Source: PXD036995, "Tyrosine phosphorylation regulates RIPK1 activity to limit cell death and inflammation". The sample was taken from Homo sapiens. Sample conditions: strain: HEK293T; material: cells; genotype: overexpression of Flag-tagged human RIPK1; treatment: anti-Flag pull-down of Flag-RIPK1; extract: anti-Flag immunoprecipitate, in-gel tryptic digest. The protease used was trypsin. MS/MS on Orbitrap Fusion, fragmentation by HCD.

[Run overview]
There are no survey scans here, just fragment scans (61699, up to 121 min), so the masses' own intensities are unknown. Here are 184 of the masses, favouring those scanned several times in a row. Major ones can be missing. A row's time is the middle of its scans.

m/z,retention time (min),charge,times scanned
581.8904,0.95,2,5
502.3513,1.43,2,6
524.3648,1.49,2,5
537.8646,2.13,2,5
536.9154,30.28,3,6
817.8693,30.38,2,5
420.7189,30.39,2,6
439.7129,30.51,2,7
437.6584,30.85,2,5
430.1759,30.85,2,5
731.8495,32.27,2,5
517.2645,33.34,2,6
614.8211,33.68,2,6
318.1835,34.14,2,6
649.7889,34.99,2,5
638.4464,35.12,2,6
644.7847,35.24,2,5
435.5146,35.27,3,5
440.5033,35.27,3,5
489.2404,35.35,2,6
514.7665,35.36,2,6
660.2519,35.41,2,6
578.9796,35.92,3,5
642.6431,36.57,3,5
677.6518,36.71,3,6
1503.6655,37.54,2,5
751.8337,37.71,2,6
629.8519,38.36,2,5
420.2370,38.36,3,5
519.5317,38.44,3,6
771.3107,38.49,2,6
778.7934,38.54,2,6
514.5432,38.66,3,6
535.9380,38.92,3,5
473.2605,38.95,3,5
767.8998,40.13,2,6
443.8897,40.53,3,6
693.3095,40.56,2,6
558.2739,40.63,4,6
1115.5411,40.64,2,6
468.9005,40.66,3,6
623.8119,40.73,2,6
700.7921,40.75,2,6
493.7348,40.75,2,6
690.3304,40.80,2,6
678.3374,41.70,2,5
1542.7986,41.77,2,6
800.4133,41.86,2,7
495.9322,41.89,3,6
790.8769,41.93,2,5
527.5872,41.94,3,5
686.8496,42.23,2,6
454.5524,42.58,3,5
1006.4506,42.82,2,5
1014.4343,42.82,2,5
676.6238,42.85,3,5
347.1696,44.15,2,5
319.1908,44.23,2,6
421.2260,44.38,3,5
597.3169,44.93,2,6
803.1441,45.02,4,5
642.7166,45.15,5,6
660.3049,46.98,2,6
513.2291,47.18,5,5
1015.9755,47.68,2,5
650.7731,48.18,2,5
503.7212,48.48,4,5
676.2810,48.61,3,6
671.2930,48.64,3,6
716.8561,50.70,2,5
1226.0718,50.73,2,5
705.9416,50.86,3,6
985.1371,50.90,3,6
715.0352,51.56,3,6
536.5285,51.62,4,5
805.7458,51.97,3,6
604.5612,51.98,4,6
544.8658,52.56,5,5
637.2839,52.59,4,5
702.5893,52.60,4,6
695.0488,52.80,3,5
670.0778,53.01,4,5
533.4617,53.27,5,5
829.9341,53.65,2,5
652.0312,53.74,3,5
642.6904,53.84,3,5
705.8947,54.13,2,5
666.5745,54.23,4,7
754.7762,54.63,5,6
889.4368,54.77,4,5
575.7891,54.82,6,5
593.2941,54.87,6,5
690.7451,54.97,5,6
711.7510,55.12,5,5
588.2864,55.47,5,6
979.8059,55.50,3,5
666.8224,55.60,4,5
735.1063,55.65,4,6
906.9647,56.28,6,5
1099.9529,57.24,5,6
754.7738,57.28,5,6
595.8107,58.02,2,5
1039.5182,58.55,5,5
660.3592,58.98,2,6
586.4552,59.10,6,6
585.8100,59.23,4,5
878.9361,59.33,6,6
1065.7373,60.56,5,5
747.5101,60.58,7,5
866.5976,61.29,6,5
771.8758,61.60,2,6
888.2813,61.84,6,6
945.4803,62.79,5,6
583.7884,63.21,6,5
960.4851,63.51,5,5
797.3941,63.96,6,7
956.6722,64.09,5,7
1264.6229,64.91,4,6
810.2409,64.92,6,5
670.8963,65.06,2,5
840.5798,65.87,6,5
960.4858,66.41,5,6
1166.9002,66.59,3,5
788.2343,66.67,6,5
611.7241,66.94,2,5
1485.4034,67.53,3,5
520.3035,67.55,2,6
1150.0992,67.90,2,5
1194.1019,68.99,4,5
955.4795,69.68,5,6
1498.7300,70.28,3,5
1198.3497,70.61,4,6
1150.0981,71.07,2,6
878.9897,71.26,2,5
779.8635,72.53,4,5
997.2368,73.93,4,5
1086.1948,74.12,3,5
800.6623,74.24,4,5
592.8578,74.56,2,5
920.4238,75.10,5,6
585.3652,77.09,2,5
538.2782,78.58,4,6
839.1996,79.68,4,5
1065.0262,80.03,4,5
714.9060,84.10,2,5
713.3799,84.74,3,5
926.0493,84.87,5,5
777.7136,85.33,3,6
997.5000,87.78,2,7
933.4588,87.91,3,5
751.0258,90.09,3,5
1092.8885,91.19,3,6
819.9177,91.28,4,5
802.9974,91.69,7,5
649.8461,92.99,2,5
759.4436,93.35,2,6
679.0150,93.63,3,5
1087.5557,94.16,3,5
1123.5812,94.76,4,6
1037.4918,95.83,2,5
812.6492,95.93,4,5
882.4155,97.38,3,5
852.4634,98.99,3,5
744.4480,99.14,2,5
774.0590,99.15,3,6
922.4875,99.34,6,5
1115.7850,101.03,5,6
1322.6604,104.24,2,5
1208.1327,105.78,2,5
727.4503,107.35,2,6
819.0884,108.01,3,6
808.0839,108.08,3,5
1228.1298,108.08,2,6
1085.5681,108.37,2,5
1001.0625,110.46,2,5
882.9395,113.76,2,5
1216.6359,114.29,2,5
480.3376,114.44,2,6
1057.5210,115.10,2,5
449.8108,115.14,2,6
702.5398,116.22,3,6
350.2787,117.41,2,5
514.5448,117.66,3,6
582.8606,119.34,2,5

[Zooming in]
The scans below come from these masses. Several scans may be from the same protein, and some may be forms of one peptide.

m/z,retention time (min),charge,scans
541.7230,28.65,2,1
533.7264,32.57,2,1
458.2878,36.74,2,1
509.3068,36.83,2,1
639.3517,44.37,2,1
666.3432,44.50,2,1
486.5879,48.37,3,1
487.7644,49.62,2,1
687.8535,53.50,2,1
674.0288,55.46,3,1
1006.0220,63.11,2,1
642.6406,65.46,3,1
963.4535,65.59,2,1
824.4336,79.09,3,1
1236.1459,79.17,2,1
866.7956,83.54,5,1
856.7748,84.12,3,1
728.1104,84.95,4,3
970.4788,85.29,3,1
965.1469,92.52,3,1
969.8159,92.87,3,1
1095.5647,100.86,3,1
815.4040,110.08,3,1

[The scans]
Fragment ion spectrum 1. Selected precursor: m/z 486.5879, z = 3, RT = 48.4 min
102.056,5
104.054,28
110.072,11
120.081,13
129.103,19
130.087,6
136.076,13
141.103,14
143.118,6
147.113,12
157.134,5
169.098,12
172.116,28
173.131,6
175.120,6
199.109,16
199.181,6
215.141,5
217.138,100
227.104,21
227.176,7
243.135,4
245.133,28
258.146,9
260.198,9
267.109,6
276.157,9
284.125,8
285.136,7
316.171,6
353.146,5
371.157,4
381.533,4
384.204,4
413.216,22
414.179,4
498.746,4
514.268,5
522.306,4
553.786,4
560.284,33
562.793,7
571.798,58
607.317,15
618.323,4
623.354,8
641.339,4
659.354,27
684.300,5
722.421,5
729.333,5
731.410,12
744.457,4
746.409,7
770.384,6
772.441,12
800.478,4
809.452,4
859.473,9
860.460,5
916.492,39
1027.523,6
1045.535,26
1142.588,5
Likeliest peptide: MIAPEGSLVFHEK (99%)
Labelled peaks:
147.11,y1
276.16,y2
560.28,y4
659.35,y5
772.44,y6
859.47,y7
916.49,y8
1142.59,y10
571.80,y10++
381.53,y10+++
607.32,y11++
245.13,b2
316.17,b3
1045.54,b10
129.10,y1-H2O
130.09,y1-NH3
258.15,y2-H2O
641.34,y5-H2O
514.27,y9-H2O++
562.79,y10-H2O++
1027.52,b10-H2O
217.14,a2
141.10,AP-CO internal
169.10,AP internal
199.11,PE-CO internal
227.10,PE internal
267.11,HE internal
284.13,PEG internal
285.14,FH internal
371.16,PEGS internal
384.20,VFH internal
414.18,FHE internal
102.06,imm(E)
104.05,imm(M)
110.07,imm(H)
120.08,imm(F)

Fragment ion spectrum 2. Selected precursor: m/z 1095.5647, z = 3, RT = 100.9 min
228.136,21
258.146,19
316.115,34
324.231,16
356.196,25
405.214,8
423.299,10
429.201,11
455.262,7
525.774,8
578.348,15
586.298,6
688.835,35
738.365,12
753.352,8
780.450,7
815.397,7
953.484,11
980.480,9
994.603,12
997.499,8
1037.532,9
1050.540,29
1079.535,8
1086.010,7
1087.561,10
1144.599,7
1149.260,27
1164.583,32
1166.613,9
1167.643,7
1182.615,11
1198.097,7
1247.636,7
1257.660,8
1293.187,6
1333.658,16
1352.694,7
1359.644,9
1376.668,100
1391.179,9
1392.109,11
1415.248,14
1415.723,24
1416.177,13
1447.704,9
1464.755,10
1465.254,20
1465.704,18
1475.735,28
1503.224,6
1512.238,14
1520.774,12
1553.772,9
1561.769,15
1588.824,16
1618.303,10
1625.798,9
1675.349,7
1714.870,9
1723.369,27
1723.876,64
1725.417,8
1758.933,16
Likeliest peptide: NIQVDEANLLTWQGLIVPDNPPYDKGAFR as its M+1 isotope (65%) or NIQVDEANLLTWQ[Deamidated]GLIVPDNPPYDKGAFR (25%) or none of these (10%)
The 1 Da shift has two readings: isotope or deamidation.
Labelled peaks, taking the likeliest candidate:
578.35,y5
953.48,y8
1050.54,y9
525.77,y9++
1164.58,y10
1376.67,y12
688.84,y12++
1475.74,y13
738.37,y13++
1588.82,y14
1758.93,y16
1087.56,y19++
1257.66,y22++
1293.19,y23++
1464.76,y26++
228.14,b2
356.20,b3
455.26,b4
997.50,b9
1359.64,y12-NH3
753.35,b7-NH3
980.48,b9-NH3
316.12,DEA internal
423.30,LIVP internal
1465.25,y26++ 13C

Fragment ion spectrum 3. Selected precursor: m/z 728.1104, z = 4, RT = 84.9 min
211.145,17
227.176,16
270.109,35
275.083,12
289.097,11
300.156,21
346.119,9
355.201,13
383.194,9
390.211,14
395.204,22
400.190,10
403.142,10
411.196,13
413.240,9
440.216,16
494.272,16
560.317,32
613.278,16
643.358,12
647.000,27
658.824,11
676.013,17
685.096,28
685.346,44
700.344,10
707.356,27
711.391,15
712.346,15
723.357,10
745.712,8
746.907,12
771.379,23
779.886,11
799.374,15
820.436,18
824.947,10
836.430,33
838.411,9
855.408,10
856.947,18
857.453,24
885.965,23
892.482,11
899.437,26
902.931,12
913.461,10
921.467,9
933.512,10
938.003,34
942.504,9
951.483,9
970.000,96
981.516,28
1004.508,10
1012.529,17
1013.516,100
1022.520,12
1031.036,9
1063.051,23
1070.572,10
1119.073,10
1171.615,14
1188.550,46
Likeliest peptide: GDPLGGC[Carbamidomethyl]QVSPEGYAHLTHLLM[Oxidation]GLASGR (99%)
Labelled peaks:
390.21,y4
560.32,y6
707.36,y7
820.44,y8
933.51,y9
1070.57,y10
711.39,y13++
746.91,y14++
856.95,y16++
921.47,y17++
970.00,y18++
647.00,y18+++
1013.52,y19++
676.01,y19+++
1063.05,y20++
685.10,y26++++
270.11,b3
383.19,b4
440.22,b5
643.36,y7-CH4SO
824.95,y16-CH4SO++
938.00,y18-CH4SO++
981.52,y19-CH4SO++
1004.51,y19-H2O++
355.20,a4
211.15,PL internal
227.18,LL internal
275.08,GGC[Carbamidomethyl] internal
289.10,C[Carbamidomethyl]Q internal
346.12,GC[Carbamidomethyl]Q internal
403.14,GGC[Carbamidomethyl]Q internal
613.28,PLGGC[Carbamidomethyl]Q internal
685.35,y26++++ 13C
857.45,y16++ 13C

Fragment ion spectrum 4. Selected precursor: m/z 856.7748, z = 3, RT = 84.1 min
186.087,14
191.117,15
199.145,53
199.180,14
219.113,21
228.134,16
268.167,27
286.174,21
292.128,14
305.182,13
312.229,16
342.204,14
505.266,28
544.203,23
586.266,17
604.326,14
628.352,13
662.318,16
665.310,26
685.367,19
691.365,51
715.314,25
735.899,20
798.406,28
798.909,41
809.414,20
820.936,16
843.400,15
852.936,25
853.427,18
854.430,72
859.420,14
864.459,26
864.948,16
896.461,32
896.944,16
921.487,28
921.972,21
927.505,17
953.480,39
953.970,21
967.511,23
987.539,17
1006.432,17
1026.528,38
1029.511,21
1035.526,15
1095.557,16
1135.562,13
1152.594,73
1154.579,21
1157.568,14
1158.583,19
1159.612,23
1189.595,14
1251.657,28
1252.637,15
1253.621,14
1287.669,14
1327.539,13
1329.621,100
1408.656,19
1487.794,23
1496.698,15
Likeliest peptide: VVLPC[Carbamidomethyl]SVQE[Methyl]YQVGQLYSVAEASK (85%) or none of these (15%)
Labelled peaks:
305.18,y3
505.27,y5
604.33,y6
691.37,y7
854.43,y8
967.51,y9
1095.56,y10
1152.59,y11
1251.66,y12
199.15,b2
312.23,b3
1026.53,b9
1189.60,b10
1135.56,y11-NH3
715.31,PC[Carbamidomethyl]SVQE[Methyl] internal

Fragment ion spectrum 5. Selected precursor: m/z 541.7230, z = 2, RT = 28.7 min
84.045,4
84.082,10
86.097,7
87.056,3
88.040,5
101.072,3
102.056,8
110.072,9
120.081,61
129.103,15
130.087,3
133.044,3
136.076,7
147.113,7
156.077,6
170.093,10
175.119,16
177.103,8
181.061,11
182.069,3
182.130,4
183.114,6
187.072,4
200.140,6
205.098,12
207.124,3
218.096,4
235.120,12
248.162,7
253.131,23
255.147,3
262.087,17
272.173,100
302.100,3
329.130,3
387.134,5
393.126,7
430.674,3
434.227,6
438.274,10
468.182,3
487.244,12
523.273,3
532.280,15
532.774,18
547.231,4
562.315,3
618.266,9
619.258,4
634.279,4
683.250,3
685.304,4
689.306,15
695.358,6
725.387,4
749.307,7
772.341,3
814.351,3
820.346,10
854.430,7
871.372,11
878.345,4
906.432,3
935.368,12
Likeliest peptide: FGEDM[Oxidation]PHPH (99%)
Labelled peaks:
156.08,y1
253.13,y2
487.24,y4
634.28,y5
749.31,y6
878.35,y7
935.37,y8
205.10,b2
235.12,y2-H2O
685.30,y6-CH4SO
814.35,y7-CH4SO
430.67,y7-H2O++
871.37,y8-CH4SO
177.10,a2
302.10,GED internal
84.05,imm(E-H2O)
88.04,imm(D)
102.06,imm(E)
110.07,imm(H)
120.08,imm(F)

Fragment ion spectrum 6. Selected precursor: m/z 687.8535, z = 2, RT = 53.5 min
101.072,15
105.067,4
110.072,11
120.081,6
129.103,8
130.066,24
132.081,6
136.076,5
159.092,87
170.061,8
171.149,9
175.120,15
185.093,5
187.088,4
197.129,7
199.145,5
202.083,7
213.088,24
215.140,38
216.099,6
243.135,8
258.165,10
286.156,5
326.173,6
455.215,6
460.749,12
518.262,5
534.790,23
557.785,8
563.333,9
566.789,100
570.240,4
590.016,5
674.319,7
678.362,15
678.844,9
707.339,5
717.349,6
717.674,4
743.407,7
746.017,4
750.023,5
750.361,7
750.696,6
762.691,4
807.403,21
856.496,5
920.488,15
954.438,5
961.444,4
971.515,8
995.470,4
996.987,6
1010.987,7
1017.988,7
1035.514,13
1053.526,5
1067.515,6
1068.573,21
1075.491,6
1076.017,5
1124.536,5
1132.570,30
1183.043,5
Likeliest peptide: ELPDLEDLM[Oxidation]KR (99%)
Labelled peaks:
175.12,y1
563.33,y4
678.36,y5
807.40,y6
920.49,y7
460.75,y7++
1035.51,y8
518.26,y8++
1132.57,y9
566.79,y9++
243.14,b2
455.22,b4
743.41,y6-CH4SO
856.50,y7-CH4SO
971.52,y8-CH4SO
1068.57,y9-CH4SO
534.79,y9-CH4SO++
557.79,y9-H2O++
215.14,a2
678.84,prec-H2O++
185.09,PD-CO internal
213.09,PD internal
326.17,LPD internal
570.24,PDLED internal

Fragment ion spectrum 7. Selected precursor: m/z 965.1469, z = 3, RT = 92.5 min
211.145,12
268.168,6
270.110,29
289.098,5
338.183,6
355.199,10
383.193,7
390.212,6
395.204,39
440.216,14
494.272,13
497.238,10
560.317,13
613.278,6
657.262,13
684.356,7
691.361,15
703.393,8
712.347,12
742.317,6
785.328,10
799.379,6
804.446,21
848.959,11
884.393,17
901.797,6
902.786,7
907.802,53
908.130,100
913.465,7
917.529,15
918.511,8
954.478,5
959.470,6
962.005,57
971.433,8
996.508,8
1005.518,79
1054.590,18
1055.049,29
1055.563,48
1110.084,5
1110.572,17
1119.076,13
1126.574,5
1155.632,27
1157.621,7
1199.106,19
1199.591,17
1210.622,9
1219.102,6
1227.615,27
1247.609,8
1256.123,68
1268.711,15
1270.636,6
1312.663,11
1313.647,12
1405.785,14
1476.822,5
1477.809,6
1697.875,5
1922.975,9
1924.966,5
Relative to scan 3, the neutral mass is about 15.99 Da lighter. The peaks in common include scan 3's b3, b4, b5, y4 and y6. Moved by the same mass, divided by the ion's charge: scan 3's y7 to 691.36, y8 to 804.45, y9 to 917.53, y10 to 1054.59, y13++ to 703.39.
Likeliest peptide: GDPLGGC[Carbamidomethyl]QVSPEGYAHLTHLLMGLASGR (99%)
Labelled peaks:
390.21,y4
560.32,y6
691.36,y7
804.45,y8
917.53,y9
1054.59,y10
1155.63,y11
1268.71,y12
1405.79,y13
703.39,y13++
1476.82,y14
848.96,y16++
913.47,y17++
1922.98,y18
962.01,y18++
1005.52,y19++
1055.05,y20++
1119.08,y21++
1199.11,y22++
1227.62,y23++
1256.12,y24++
1312.66,y25++
270.11,b3
383.19,b4
440.22,b5
497.24,b6
657.26,b7
785.33,b8
884.39,b9
971.43,b10
996.51,y19-H2O++
1110.08,y21-H2O++
1110.57,y21-NH3++
1219.10,y23-NH3++
1247.61,y24-NH3++
355.20,a4
959.47,prec-NH3+++
211.15,PL internal
268.17,PLG internal
289.10,C[Carbamidomethyl]Q internal
613.28,PLGGC[Carbamidomethyl]Q internal

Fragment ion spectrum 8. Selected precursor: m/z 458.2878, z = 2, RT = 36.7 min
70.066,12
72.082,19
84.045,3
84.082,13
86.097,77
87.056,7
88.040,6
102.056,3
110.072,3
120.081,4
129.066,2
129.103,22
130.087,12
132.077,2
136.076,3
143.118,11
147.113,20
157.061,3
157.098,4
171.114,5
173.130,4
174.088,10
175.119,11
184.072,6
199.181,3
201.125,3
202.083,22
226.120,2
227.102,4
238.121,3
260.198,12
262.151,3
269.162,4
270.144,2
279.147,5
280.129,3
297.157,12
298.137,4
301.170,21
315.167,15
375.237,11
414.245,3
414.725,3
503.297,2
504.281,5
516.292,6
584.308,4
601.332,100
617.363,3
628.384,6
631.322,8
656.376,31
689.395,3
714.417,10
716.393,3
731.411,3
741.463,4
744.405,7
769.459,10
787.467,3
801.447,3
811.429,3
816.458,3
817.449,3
Likeliest peptide: IKREEIK (60%) or none of these (40%)
Labelled peaks:
147.11,y1
260.20,y2
656.38,b5
769.46,b6
129.10,y1-H2O
130.09,y1-NH3
741.46,a6
414.25,KRE internal
84.05,imm(E-H2O)
84.08,imm(K-NH3)
86.10,imm(L/I)
102.06,imm(E)

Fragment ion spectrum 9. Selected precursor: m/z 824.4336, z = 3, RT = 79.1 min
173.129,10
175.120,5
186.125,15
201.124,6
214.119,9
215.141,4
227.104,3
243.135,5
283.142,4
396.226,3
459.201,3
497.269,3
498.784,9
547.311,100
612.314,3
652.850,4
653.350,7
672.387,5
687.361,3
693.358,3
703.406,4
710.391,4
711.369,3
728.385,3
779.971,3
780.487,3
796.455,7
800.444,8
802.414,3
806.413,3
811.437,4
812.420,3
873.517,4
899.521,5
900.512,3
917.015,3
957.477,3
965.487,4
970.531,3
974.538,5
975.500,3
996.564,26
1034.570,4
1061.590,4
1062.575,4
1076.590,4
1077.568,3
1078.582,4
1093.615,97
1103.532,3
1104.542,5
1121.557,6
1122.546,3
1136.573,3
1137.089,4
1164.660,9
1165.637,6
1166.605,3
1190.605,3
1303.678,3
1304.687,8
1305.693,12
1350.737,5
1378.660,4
Likeliest peptide: NVSINTVTYEWAPPVQNQALAR (90%)
Labelled peaks:
175.12,y1
672.39,y6
800.44,y7
899.52,y8
996.56,y9
498.78,y9++
1093.62,y10
547.31,y10++
1164.66,y11
1350.74,y12
214.12,b2
728.39,b7
1121.56,b10
1378.66,b12
1076.59,y10-NH3
1077.57,y19-NH3++
283.14,b3-H2O
396.23,b4-H2O
710.39,b7-H2O
711.37,b7-NH3
811.44,b8-H2O
812.42,b8-NH3
1103.53,b10-H2O
1104.54,b10-NH3
186.13,a2
173.13,SI-CO internal
201.12,SI internal

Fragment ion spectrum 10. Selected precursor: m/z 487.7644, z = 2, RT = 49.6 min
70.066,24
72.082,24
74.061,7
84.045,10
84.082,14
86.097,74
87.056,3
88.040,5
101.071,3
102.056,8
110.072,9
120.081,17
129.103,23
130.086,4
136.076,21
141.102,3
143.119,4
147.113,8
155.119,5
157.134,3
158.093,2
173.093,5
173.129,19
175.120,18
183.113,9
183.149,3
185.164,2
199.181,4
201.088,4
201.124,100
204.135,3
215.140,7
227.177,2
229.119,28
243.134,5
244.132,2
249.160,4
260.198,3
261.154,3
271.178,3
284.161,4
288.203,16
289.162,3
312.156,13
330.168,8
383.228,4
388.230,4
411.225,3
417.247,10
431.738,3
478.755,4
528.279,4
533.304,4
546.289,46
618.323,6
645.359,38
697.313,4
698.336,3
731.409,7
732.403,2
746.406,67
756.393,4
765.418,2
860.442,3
Likeliest peptide: DLTVEELR (99%)
Labelled peaks:
175.12,y1
288.20,y2
417.25,y3
546.29,y4
645.36,y5
746.41,y6
229.12,b2
330.17,b3
158.09,y1-NH3
271.18,y2-NH3
528.28,y4-H2O
312.16,b3-H2O
411.23,b4-H2O
88.04,a1
201.12,a2
478.76,prec-H2O++
215.14,LT internal
243.13,EL internal
72.08,imm(V)
74.06,imm(T)
84.05,imm(E-H2O)
86.10,imm(L/I)
102.06,imm(E)

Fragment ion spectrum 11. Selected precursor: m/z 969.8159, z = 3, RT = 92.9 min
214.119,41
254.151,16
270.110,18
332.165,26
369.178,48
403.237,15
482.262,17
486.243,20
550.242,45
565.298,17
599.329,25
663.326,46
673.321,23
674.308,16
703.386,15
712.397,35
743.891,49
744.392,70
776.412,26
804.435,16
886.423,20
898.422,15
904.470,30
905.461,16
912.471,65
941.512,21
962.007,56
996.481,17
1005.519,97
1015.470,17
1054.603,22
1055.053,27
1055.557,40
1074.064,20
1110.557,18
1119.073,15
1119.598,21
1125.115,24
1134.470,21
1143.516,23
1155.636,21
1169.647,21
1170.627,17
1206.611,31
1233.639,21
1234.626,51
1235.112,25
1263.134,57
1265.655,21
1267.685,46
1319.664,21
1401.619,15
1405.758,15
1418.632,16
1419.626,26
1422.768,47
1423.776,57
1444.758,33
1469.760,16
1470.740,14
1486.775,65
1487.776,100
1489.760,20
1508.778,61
Likeliest peptide: GDPLGGC[Propionamide]QVSPEGYAHLTHLLMGLASGR (40%) or none of these (60%)
Labelled peaks:
804.44,y8
1054.60,y10
1155.64,y11
1405.76,y13
703.39,y13++
962.01,y18++
1005.52,y19++
1055.05,y20++
1119.07,y21++
1234.63,y23++
1263.13,y24++
1319.66,y25++
912.47,y26+++
270.11,b3
898.42,b9
904.47,y17-H2O++
1110.56,y21-NH3++
1055.56,y20++ 13C

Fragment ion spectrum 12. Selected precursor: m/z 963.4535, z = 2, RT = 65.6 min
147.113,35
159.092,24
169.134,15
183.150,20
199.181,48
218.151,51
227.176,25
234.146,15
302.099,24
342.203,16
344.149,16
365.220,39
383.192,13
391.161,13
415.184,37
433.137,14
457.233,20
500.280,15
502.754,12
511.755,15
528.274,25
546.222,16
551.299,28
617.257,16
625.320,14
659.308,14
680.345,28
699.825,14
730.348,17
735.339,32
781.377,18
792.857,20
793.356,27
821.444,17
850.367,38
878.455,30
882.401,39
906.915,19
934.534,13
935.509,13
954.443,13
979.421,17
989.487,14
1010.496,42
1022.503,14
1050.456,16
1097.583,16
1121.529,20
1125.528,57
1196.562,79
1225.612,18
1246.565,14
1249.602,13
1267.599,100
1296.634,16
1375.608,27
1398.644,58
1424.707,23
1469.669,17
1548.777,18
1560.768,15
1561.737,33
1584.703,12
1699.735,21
Likeliest peptide: LLDDAMAADKSDEWFAK (99%)
Labelled peaks:
147.11,y1
218.15,y2
365.22,y3
551.30,y4
680.35,y5
882.40,y7
1010.50,y8
1125.53,y9
1196.56,y10
1267.60,y11
1398.64,y12
699.83,y12++
1469.67,y13
735.34,y13++
1584.70,y14
792.86,y14++
1699.74,y15
850.37,y15++
906.92,y16++
227.18,b2
342.20,b3
457.23,b4
528.27,b5
659.31,b6
730.35,b7
1246.57,b12
1375.61,b13
1249.60,y11-H2O
199.18,a2
954.44,prec-H2O++
302.10,DDA internal
344.15,LDD internal
415.18,LDDA internal
433.14,DDAM internal
159.09,imm(W)
793.36,y14++ 13C

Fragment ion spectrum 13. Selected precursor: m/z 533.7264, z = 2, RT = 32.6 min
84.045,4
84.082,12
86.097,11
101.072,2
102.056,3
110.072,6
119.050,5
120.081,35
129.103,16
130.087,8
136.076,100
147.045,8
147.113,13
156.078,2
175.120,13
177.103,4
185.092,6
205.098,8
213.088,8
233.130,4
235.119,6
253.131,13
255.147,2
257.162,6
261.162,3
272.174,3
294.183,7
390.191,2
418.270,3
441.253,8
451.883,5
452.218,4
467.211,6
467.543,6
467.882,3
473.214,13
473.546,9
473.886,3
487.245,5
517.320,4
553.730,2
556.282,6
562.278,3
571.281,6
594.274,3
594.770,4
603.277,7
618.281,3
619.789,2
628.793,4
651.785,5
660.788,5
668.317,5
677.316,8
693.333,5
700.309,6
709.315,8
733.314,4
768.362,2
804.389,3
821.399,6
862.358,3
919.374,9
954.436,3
Compared with scan 5, the neutral mass is about 15.99 Da lighter. Recurring here: that scan's b2, y1, y2 and y4. Shifted by that mass: scan 5's y5 to 618.28, y6 to 733.31, y7 to 862.36, y8 to 919.37.
Likeliest peptide: FGEDMPHPH (99%)
Labelled peaks:
156.08,y1
253.13,y2
390.19,y3
487.25,y4
618.28,y5
733.31,y6
862.36,y7
919.37,y8
205.10,b2
235.12,y2-H2O
177.10,a2
84.05,imm(E-H2O)
102.06,imm(E)
110.07,imm(H)
120.08,imm(F)

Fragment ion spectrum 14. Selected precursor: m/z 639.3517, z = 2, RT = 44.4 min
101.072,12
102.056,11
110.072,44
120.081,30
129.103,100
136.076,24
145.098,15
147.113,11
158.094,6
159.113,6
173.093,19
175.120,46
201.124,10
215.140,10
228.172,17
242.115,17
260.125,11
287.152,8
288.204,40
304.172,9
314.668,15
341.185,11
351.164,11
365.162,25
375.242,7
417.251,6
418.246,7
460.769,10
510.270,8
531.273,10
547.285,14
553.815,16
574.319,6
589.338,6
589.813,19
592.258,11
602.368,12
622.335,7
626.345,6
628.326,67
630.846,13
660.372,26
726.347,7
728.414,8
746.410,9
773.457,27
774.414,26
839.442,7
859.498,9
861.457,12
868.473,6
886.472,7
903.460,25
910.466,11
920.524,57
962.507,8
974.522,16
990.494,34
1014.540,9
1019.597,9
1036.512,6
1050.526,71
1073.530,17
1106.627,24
Against scan 10, the neutral mass is about 303.17 Da heavier. Recurring here: scan 10's y1, y2, y3 and y6.
Likeliest peptide: FRDLTVEELR (99%)
Labelled peaks:
175.12,y1
288.20,y2
417.25,y3
746.41,y6
859.50,y7
974.52,y8
861.46,b7
990.49,b8
158.09,y1-NH3
628.33,y5-NH3
314.67,y5-NH3++
287.15,b2-NH3
962.51,a8
630.85,prec-NH3++
102.06,imm(E)
120.08,imm(F)

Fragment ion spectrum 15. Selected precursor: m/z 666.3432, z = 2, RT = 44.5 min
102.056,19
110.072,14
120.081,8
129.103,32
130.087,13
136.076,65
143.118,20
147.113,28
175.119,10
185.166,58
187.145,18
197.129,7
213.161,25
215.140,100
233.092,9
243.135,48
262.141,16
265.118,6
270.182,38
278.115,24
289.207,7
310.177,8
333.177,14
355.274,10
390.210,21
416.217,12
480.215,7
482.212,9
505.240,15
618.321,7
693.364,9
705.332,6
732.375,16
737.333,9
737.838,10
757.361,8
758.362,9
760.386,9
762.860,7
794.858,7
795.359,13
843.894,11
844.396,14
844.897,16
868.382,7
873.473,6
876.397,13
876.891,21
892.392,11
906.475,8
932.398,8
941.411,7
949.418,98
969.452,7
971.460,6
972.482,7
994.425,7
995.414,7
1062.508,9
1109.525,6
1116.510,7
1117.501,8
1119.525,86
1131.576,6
Likeliest peptide: VIGIGC[Carbamidomethyl]NLDSQR (99%)
Labelled peaks:
175.12,y1
390.21,y3
505.24,y4
618.32,y5
732.38,y6
892.39,y7
949.42,y8
1062.51,y9
1119.53,y10
213.16,b2
270.18,b3
932.40,y8-NH3
185.17,a2

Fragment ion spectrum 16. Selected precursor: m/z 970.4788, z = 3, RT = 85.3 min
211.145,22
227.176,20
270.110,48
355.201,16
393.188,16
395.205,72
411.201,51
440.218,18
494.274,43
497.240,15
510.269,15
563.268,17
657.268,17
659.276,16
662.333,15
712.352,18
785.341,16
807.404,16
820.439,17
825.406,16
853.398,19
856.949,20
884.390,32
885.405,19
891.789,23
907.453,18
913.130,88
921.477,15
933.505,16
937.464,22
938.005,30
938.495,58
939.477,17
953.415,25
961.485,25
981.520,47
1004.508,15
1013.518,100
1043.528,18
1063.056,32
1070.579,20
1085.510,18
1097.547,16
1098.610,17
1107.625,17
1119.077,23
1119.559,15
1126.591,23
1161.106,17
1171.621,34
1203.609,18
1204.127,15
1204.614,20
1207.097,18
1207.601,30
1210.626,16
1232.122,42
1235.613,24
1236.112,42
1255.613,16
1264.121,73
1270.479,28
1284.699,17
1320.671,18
The same neutral mass as scan 3, at another charge and at about the same time. Recurring here: that scan's b5, y8, y9, y10, y16++, y17++, y19++ and y20++.
Likeliest peptide: GDPLGGC[Carbamidomethyl]QVSPEGYAHLTHLLM[Oxidation]GLASGR (99%)
Labelled peaks:
820.44,y8
933.51,y9
1070.58,y10
1171.62,y11
1284.70,y12
856.95,y16++
921.48,y17++
1013.52,y19++
1063.06,y20++
1207.10,y22++
1235.61,y23++
1264.12,y24++
1320.67,y25++
913.13,y26+++
270.11,b3
440.22,b5
497.24,b6
657.27,b7
785.34,b8
884.39,b9
961.49,y18-NH3++
981.52,y19-CH4SO++
1004.51,y19-H2O++
1203.61,y23-CH4SO++
1232.12,y24-CH4SO++
1255.61,y24-NH3++
953.42,b10-H2O
1207.60,y22++ 13C
1236.11,y23++ 13C

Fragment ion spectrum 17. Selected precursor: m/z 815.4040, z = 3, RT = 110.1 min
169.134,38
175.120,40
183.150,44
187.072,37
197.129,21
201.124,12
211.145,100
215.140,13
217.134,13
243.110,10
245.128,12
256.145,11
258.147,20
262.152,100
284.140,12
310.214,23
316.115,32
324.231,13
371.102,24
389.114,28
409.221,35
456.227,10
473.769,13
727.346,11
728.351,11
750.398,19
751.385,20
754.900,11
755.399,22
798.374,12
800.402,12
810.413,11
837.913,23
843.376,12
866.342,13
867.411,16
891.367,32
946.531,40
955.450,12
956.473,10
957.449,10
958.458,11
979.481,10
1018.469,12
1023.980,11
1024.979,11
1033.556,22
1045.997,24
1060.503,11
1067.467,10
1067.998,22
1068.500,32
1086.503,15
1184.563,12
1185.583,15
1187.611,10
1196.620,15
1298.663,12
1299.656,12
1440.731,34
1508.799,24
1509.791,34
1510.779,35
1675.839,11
Likeliest peptide: C[Pyro-carbamidomethyl]SSAFQNLLPFYSPVVEDFIK (35%) or none of these (65%)
Labelled peaks:
750.40,y6
946.53,y8
473.77,y8++
1033.56,y9
1196.62,y10
1440.73,y12
389.11,b4
891.37,b8
371.10,b4-H2O

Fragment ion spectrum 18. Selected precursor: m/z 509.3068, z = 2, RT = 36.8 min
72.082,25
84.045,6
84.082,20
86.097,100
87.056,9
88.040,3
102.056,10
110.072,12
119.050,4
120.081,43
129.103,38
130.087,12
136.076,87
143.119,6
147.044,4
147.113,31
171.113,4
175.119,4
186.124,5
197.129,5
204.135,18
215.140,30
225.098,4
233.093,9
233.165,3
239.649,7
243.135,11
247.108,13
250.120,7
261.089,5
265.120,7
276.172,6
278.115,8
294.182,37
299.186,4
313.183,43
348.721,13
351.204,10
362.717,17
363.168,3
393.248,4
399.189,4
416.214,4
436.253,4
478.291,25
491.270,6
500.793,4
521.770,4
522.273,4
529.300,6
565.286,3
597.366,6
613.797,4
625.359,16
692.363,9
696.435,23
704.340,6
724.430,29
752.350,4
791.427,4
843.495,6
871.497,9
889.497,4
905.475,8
Likeliest peptide: RALHFVFK (98%)
Labelled peaks:
147.11,y1
294.18,y2
393.25,y3
478.29,b4
239.65,b4++
625.36,b5
313.18,b5++
724.43,b6
362.72,b6++
871.50,b7
436.25,b7++
129.10,y1-H2O
130.09,y1-NH3
276.17,y2-H2O
597.37,a5
696.44,a6
500.79,prec-NH3++
72.08,imm(V)
84.08,imm(K-NH3)
86.10,imm(L/I)
110.07,imm(H)
120.08,imm(F)

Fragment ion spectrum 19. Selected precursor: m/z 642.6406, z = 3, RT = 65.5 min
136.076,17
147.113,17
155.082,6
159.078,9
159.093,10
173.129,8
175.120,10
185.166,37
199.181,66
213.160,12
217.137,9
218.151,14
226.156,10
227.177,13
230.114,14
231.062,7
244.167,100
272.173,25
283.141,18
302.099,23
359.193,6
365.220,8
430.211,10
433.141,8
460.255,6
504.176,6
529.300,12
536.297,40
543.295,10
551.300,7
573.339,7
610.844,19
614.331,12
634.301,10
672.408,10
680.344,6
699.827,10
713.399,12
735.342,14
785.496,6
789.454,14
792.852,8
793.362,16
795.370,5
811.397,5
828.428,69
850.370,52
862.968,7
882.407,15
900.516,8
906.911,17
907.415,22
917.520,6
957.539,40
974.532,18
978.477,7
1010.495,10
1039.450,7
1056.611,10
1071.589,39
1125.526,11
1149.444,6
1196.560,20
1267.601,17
Same neutral mass as scan 12, in a different charge state and at about the same time. The peaks in common include scan 12's y9, y10, y11, y12++, y13++, y14++, y15++ and y16++.
Likeliest peptide: LLDDAMAADKSDEWFAK (99%)
Labelled peaks:
147.11,y1
218.15,y2
365.22,y3
551.30,y4
680.34,y5
795.37,y6
882.41,y7
1010.50,y8
1125.53,y9
1196.56,y10
1267.60,y11
634.30,y11++
699.83,y12++
735.34,y13++
792.85,y14++
850.37,y15++
906.91,y16++
227.18,b2
199.18,a2
302.10,DDA internal
433.14,DDAM internal
159.09,imm(W)
907.42,y16++ 13C
Likely co-fragmented peptide: TGAVGDLVIIGDR (2+, m/z 643.36): b2 159.08, y1 175.12, b3 230.11, y4 460.26, y5 573.34, y6 672.41, y7 785.50, y8 900.52, y9 957.54, y10 1056.61

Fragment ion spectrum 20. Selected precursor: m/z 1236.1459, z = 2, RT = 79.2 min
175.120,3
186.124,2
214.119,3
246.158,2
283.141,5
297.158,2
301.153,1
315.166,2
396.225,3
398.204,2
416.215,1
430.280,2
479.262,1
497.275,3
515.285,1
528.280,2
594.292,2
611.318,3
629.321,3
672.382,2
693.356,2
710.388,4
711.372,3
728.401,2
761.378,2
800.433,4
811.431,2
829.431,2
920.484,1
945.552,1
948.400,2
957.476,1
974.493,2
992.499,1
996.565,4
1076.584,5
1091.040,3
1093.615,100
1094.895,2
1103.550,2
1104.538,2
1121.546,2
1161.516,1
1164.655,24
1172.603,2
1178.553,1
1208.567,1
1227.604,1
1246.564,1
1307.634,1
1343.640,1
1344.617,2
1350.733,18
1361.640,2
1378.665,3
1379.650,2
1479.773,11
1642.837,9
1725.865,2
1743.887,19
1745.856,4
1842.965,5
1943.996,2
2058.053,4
The same neutral mass as scan 9, in a different charge state and at about the same time. The peaks in common include scan 9's b12, y1, y6, y7, y9, y10, y11 and y12.
Likeliest peptide: NVSINTVTYEWAPPVQNQALAR (99%)
Labelled peaks:
175.12,y1
246.16,y2
430.28,y4
672.38,y6
800.43,y7
996.57,y9
1093.62,y10
1164.66,y11
1350.73,y12
1479.77,y13
1642.84,y14
1743.89,y15
1842.97,y16
1944.00,y17
2058.05,y18
214.12,b2
301.15,b3
528.28,b5
629.32,b6
728.40,b7
992.50,b9
1121.55,b10
1307.63,b11
1378.67,b12
1076.58,y10-NH3
1725.87,y15-H2O
283.14,b3-H2O
396.23,b4-H2O
611.32,b6-H2O
710.39,b7-H2O
711.37,b7-NH3
811.43,b8-H2O
974.49,b9-H2O
1103.55,b10-H2O
1104.54,b10-NH3
1361.64,b12-NH3
186.12,a2
297.16,SIN-H2O internal
315.17,SIN internal
416.22,SINT internal

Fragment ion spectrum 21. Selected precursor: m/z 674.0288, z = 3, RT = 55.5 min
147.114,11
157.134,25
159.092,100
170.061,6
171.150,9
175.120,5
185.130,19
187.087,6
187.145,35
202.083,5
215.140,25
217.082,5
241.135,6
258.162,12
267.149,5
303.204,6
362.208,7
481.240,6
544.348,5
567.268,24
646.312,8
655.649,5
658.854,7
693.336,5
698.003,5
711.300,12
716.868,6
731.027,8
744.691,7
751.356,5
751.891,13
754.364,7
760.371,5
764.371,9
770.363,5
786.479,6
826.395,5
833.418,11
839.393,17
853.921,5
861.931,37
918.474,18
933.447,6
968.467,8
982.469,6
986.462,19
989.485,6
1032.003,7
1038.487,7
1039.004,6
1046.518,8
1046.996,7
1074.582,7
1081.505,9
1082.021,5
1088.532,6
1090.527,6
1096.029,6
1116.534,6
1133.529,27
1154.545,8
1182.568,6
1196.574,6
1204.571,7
Likeliest peptide: ALLGYADNQC[Carbamidomethyl]KLELQGVK (99%)
Labelled peaks:
147.11,y1
303.20,y3
544.35,y5
786.48,y7
658.85,y11++
751.89,y13++
833.42,y14++
861.93,y15++
918.47,y16++
185.13,b2
157.13,a2
Likely co-fragmented peptide: TIFFKDDGNYK (2+, m/z 674.33): b2 215.14, b3 362.21, y4 481.24, y6 711.30, y7 839.39, y8 986.46, b9 1038.49, y9 1133.53

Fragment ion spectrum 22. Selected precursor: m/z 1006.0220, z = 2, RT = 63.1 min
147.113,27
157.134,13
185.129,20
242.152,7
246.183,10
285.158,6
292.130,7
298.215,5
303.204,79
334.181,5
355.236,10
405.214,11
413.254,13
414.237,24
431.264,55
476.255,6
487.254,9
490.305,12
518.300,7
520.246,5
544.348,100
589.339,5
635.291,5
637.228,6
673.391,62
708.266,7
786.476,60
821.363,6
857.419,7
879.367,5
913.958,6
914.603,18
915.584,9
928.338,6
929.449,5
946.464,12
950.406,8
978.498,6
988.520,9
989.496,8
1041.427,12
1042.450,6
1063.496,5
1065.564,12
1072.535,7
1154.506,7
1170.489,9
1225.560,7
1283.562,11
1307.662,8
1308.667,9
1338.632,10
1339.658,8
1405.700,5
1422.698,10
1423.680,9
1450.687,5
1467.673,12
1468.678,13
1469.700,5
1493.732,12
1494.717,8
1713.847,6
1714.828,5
Relative to scan 21, this peptide measures about 9.04 Da lighter. The peaks in common include that scan's b2, y1, y3, y5 and y7. Shifted by that mass, divided by the ion's charge: that scan's y15++ to 857.42, y16++ to 913.96.
Likeliest peptide: ALLGYADNQC[Trioxidation]KLELQGVK (90%)
Labelled peaks:
147.11,y1
246.18,y2
303.20,y3
431.26,y4
544.35,y5
673.39,y6
786.48,y7
1065.56,y9
1307.66,y11
1422.70,y12
1493.73,y13
857.42,y15++
913.96,y16++
185.13,b2
298.22,b3
355.24,b4
518.30,b5
589.34,b6
946.46,b9
1225.56,b11
1338.63,b12
413.25,y4-H2O
414.24,y4-NH3
929.45,b9-NH3
157.13,a2
490.31,a5
242.15,LQ internal
285.16,QGV internal
292.13,GYA internal
334.18,LGY internal
405.21,LGYA internal
1308.67,y11 13C

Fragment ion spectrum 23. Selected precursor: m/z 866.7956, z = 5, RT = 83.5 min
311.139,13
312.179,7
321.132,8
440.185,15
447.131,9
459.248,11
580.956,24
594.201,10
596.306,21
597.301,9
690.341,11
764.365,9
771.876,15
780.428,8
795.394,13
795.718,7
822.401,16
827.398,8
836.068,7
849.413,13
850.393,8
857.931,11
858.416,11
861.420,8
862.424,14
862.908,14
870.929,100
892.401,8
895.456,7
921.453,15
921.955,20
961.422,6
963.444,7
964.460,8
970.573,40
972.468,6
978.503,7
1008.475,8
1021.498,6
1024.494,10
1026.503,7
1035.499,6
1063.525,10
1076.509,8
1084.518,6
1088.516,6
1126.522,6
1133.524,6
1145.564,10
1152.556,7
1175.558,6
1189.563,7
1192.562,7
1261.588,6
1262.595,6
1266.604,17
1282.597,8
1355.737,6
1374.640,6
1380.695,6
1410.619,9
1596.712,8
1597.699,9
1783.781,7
Likeliest peptide: unassigned

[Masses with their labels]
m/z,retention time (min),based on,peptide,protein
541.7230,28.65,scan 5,FGEDM[Oxidation]PHPH,HDAC6
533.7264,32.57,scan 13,FGEDMPHPH,HDAC6
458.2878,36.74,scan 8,IKREEIK (uncertain),-
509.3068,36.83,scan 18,RALHFVFK,GLOD4
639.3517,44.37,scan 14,FRDLTVEELR,UEVLD
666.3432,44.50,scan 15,VIGIGC[Carbamidomethyl]NLDSQR,UEVLD
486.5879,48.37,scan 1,MIAPEGSLVFHEK,PITPNB
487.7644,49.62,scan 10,DLTVEELR,UEVLD
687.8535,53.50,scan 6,ELPDLEDLM[Oxidation]KR,GLOD4
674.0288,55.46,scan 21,ALLGYADNQC[Carbamidomethyl]KLELQGVK,GLOD4
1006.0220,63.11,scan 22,ALLGYADNQC[Trioxidation]KLELQGVK,GLOD4
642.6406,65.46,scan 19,LLDDAMAADKSDEWFAK,GLOD4
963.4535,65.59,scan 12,LLDDAMAADKSDEWFAK,GLOD4
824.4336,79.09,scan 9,NVSINTVTYEWAPPVQNQALAR,TES
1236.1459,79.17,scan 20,NVSINTVTYEWAPPVQNQALAR,TES
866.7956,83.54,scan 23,unlabelled,-
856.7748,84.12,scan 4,VVLPC[Carbamidomethyl]SVQE[Methyl]YQVGQLYSVAEASK,PITPNB
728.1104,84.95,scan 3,GDPLGGC[Carbamidomethyl]QVSPEGYAHLTHLLM[Oxidation]GLASGR,HDAC6
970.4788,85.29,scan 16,GDPLGGC[Carbamidomethyl]QVSPEGYAHLTHLLM[Oxidation]GLASGR,HDAC6
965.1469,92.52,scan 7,GDPLGGC[Carbamidomethyl]QVSPEGYAHLTHLLMGLASGR,HDAC6
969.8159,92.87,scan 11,GDPLGGC[Propionamide]QVSPEGYAHLTHLLMGLASGR (only a guess),"HDAC6, if the peptide is right"
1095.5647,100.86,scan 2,NIQVDEANLLTWQGLIVPDNPPYDKGAFR as its M+1 isotope (uncertain),UBE2L3
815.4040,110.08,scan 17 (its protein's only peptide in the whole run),C[Pyro-carbamidomethyl]SSAFQNLLPFYSPVVEDFIK (only a guess),"SAAL1, if the peptide is right (rests on one peptide)"

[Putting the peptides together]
- Scans 1 and 4: 2 peptides of Phosphatidylinositol transfer protein beta isoform (PITPNB, P48739). These scans cover residues 9-31 and 74-86 of its 271 residues.
- Scans 3, 5, 7, 13 and 16: 2 peptides of Protein deacetylase HDAC6 (HDAC6, Q9UBN7). These scans cover residues 746-773 and 1207-1215 of its 1215 residues. Scan 11 may belong here too.
- Scans 6, 12, 18, 19, 21 and 22: 4 peptides of Glyoxalase domain-containing protein 4 (GLOD4, Q9HC38). These scans cover residues 5-12, 188-205, 225-235 and 289-305 of its 313 residues.
- Scans 10, 14 and 15: 3 peptides of Ubiquitin-conjugating enzyme E2 variant 3 (UEVLD, Q8IX04). These scans cover residues 17-26 and 314-325 of its 471 residues.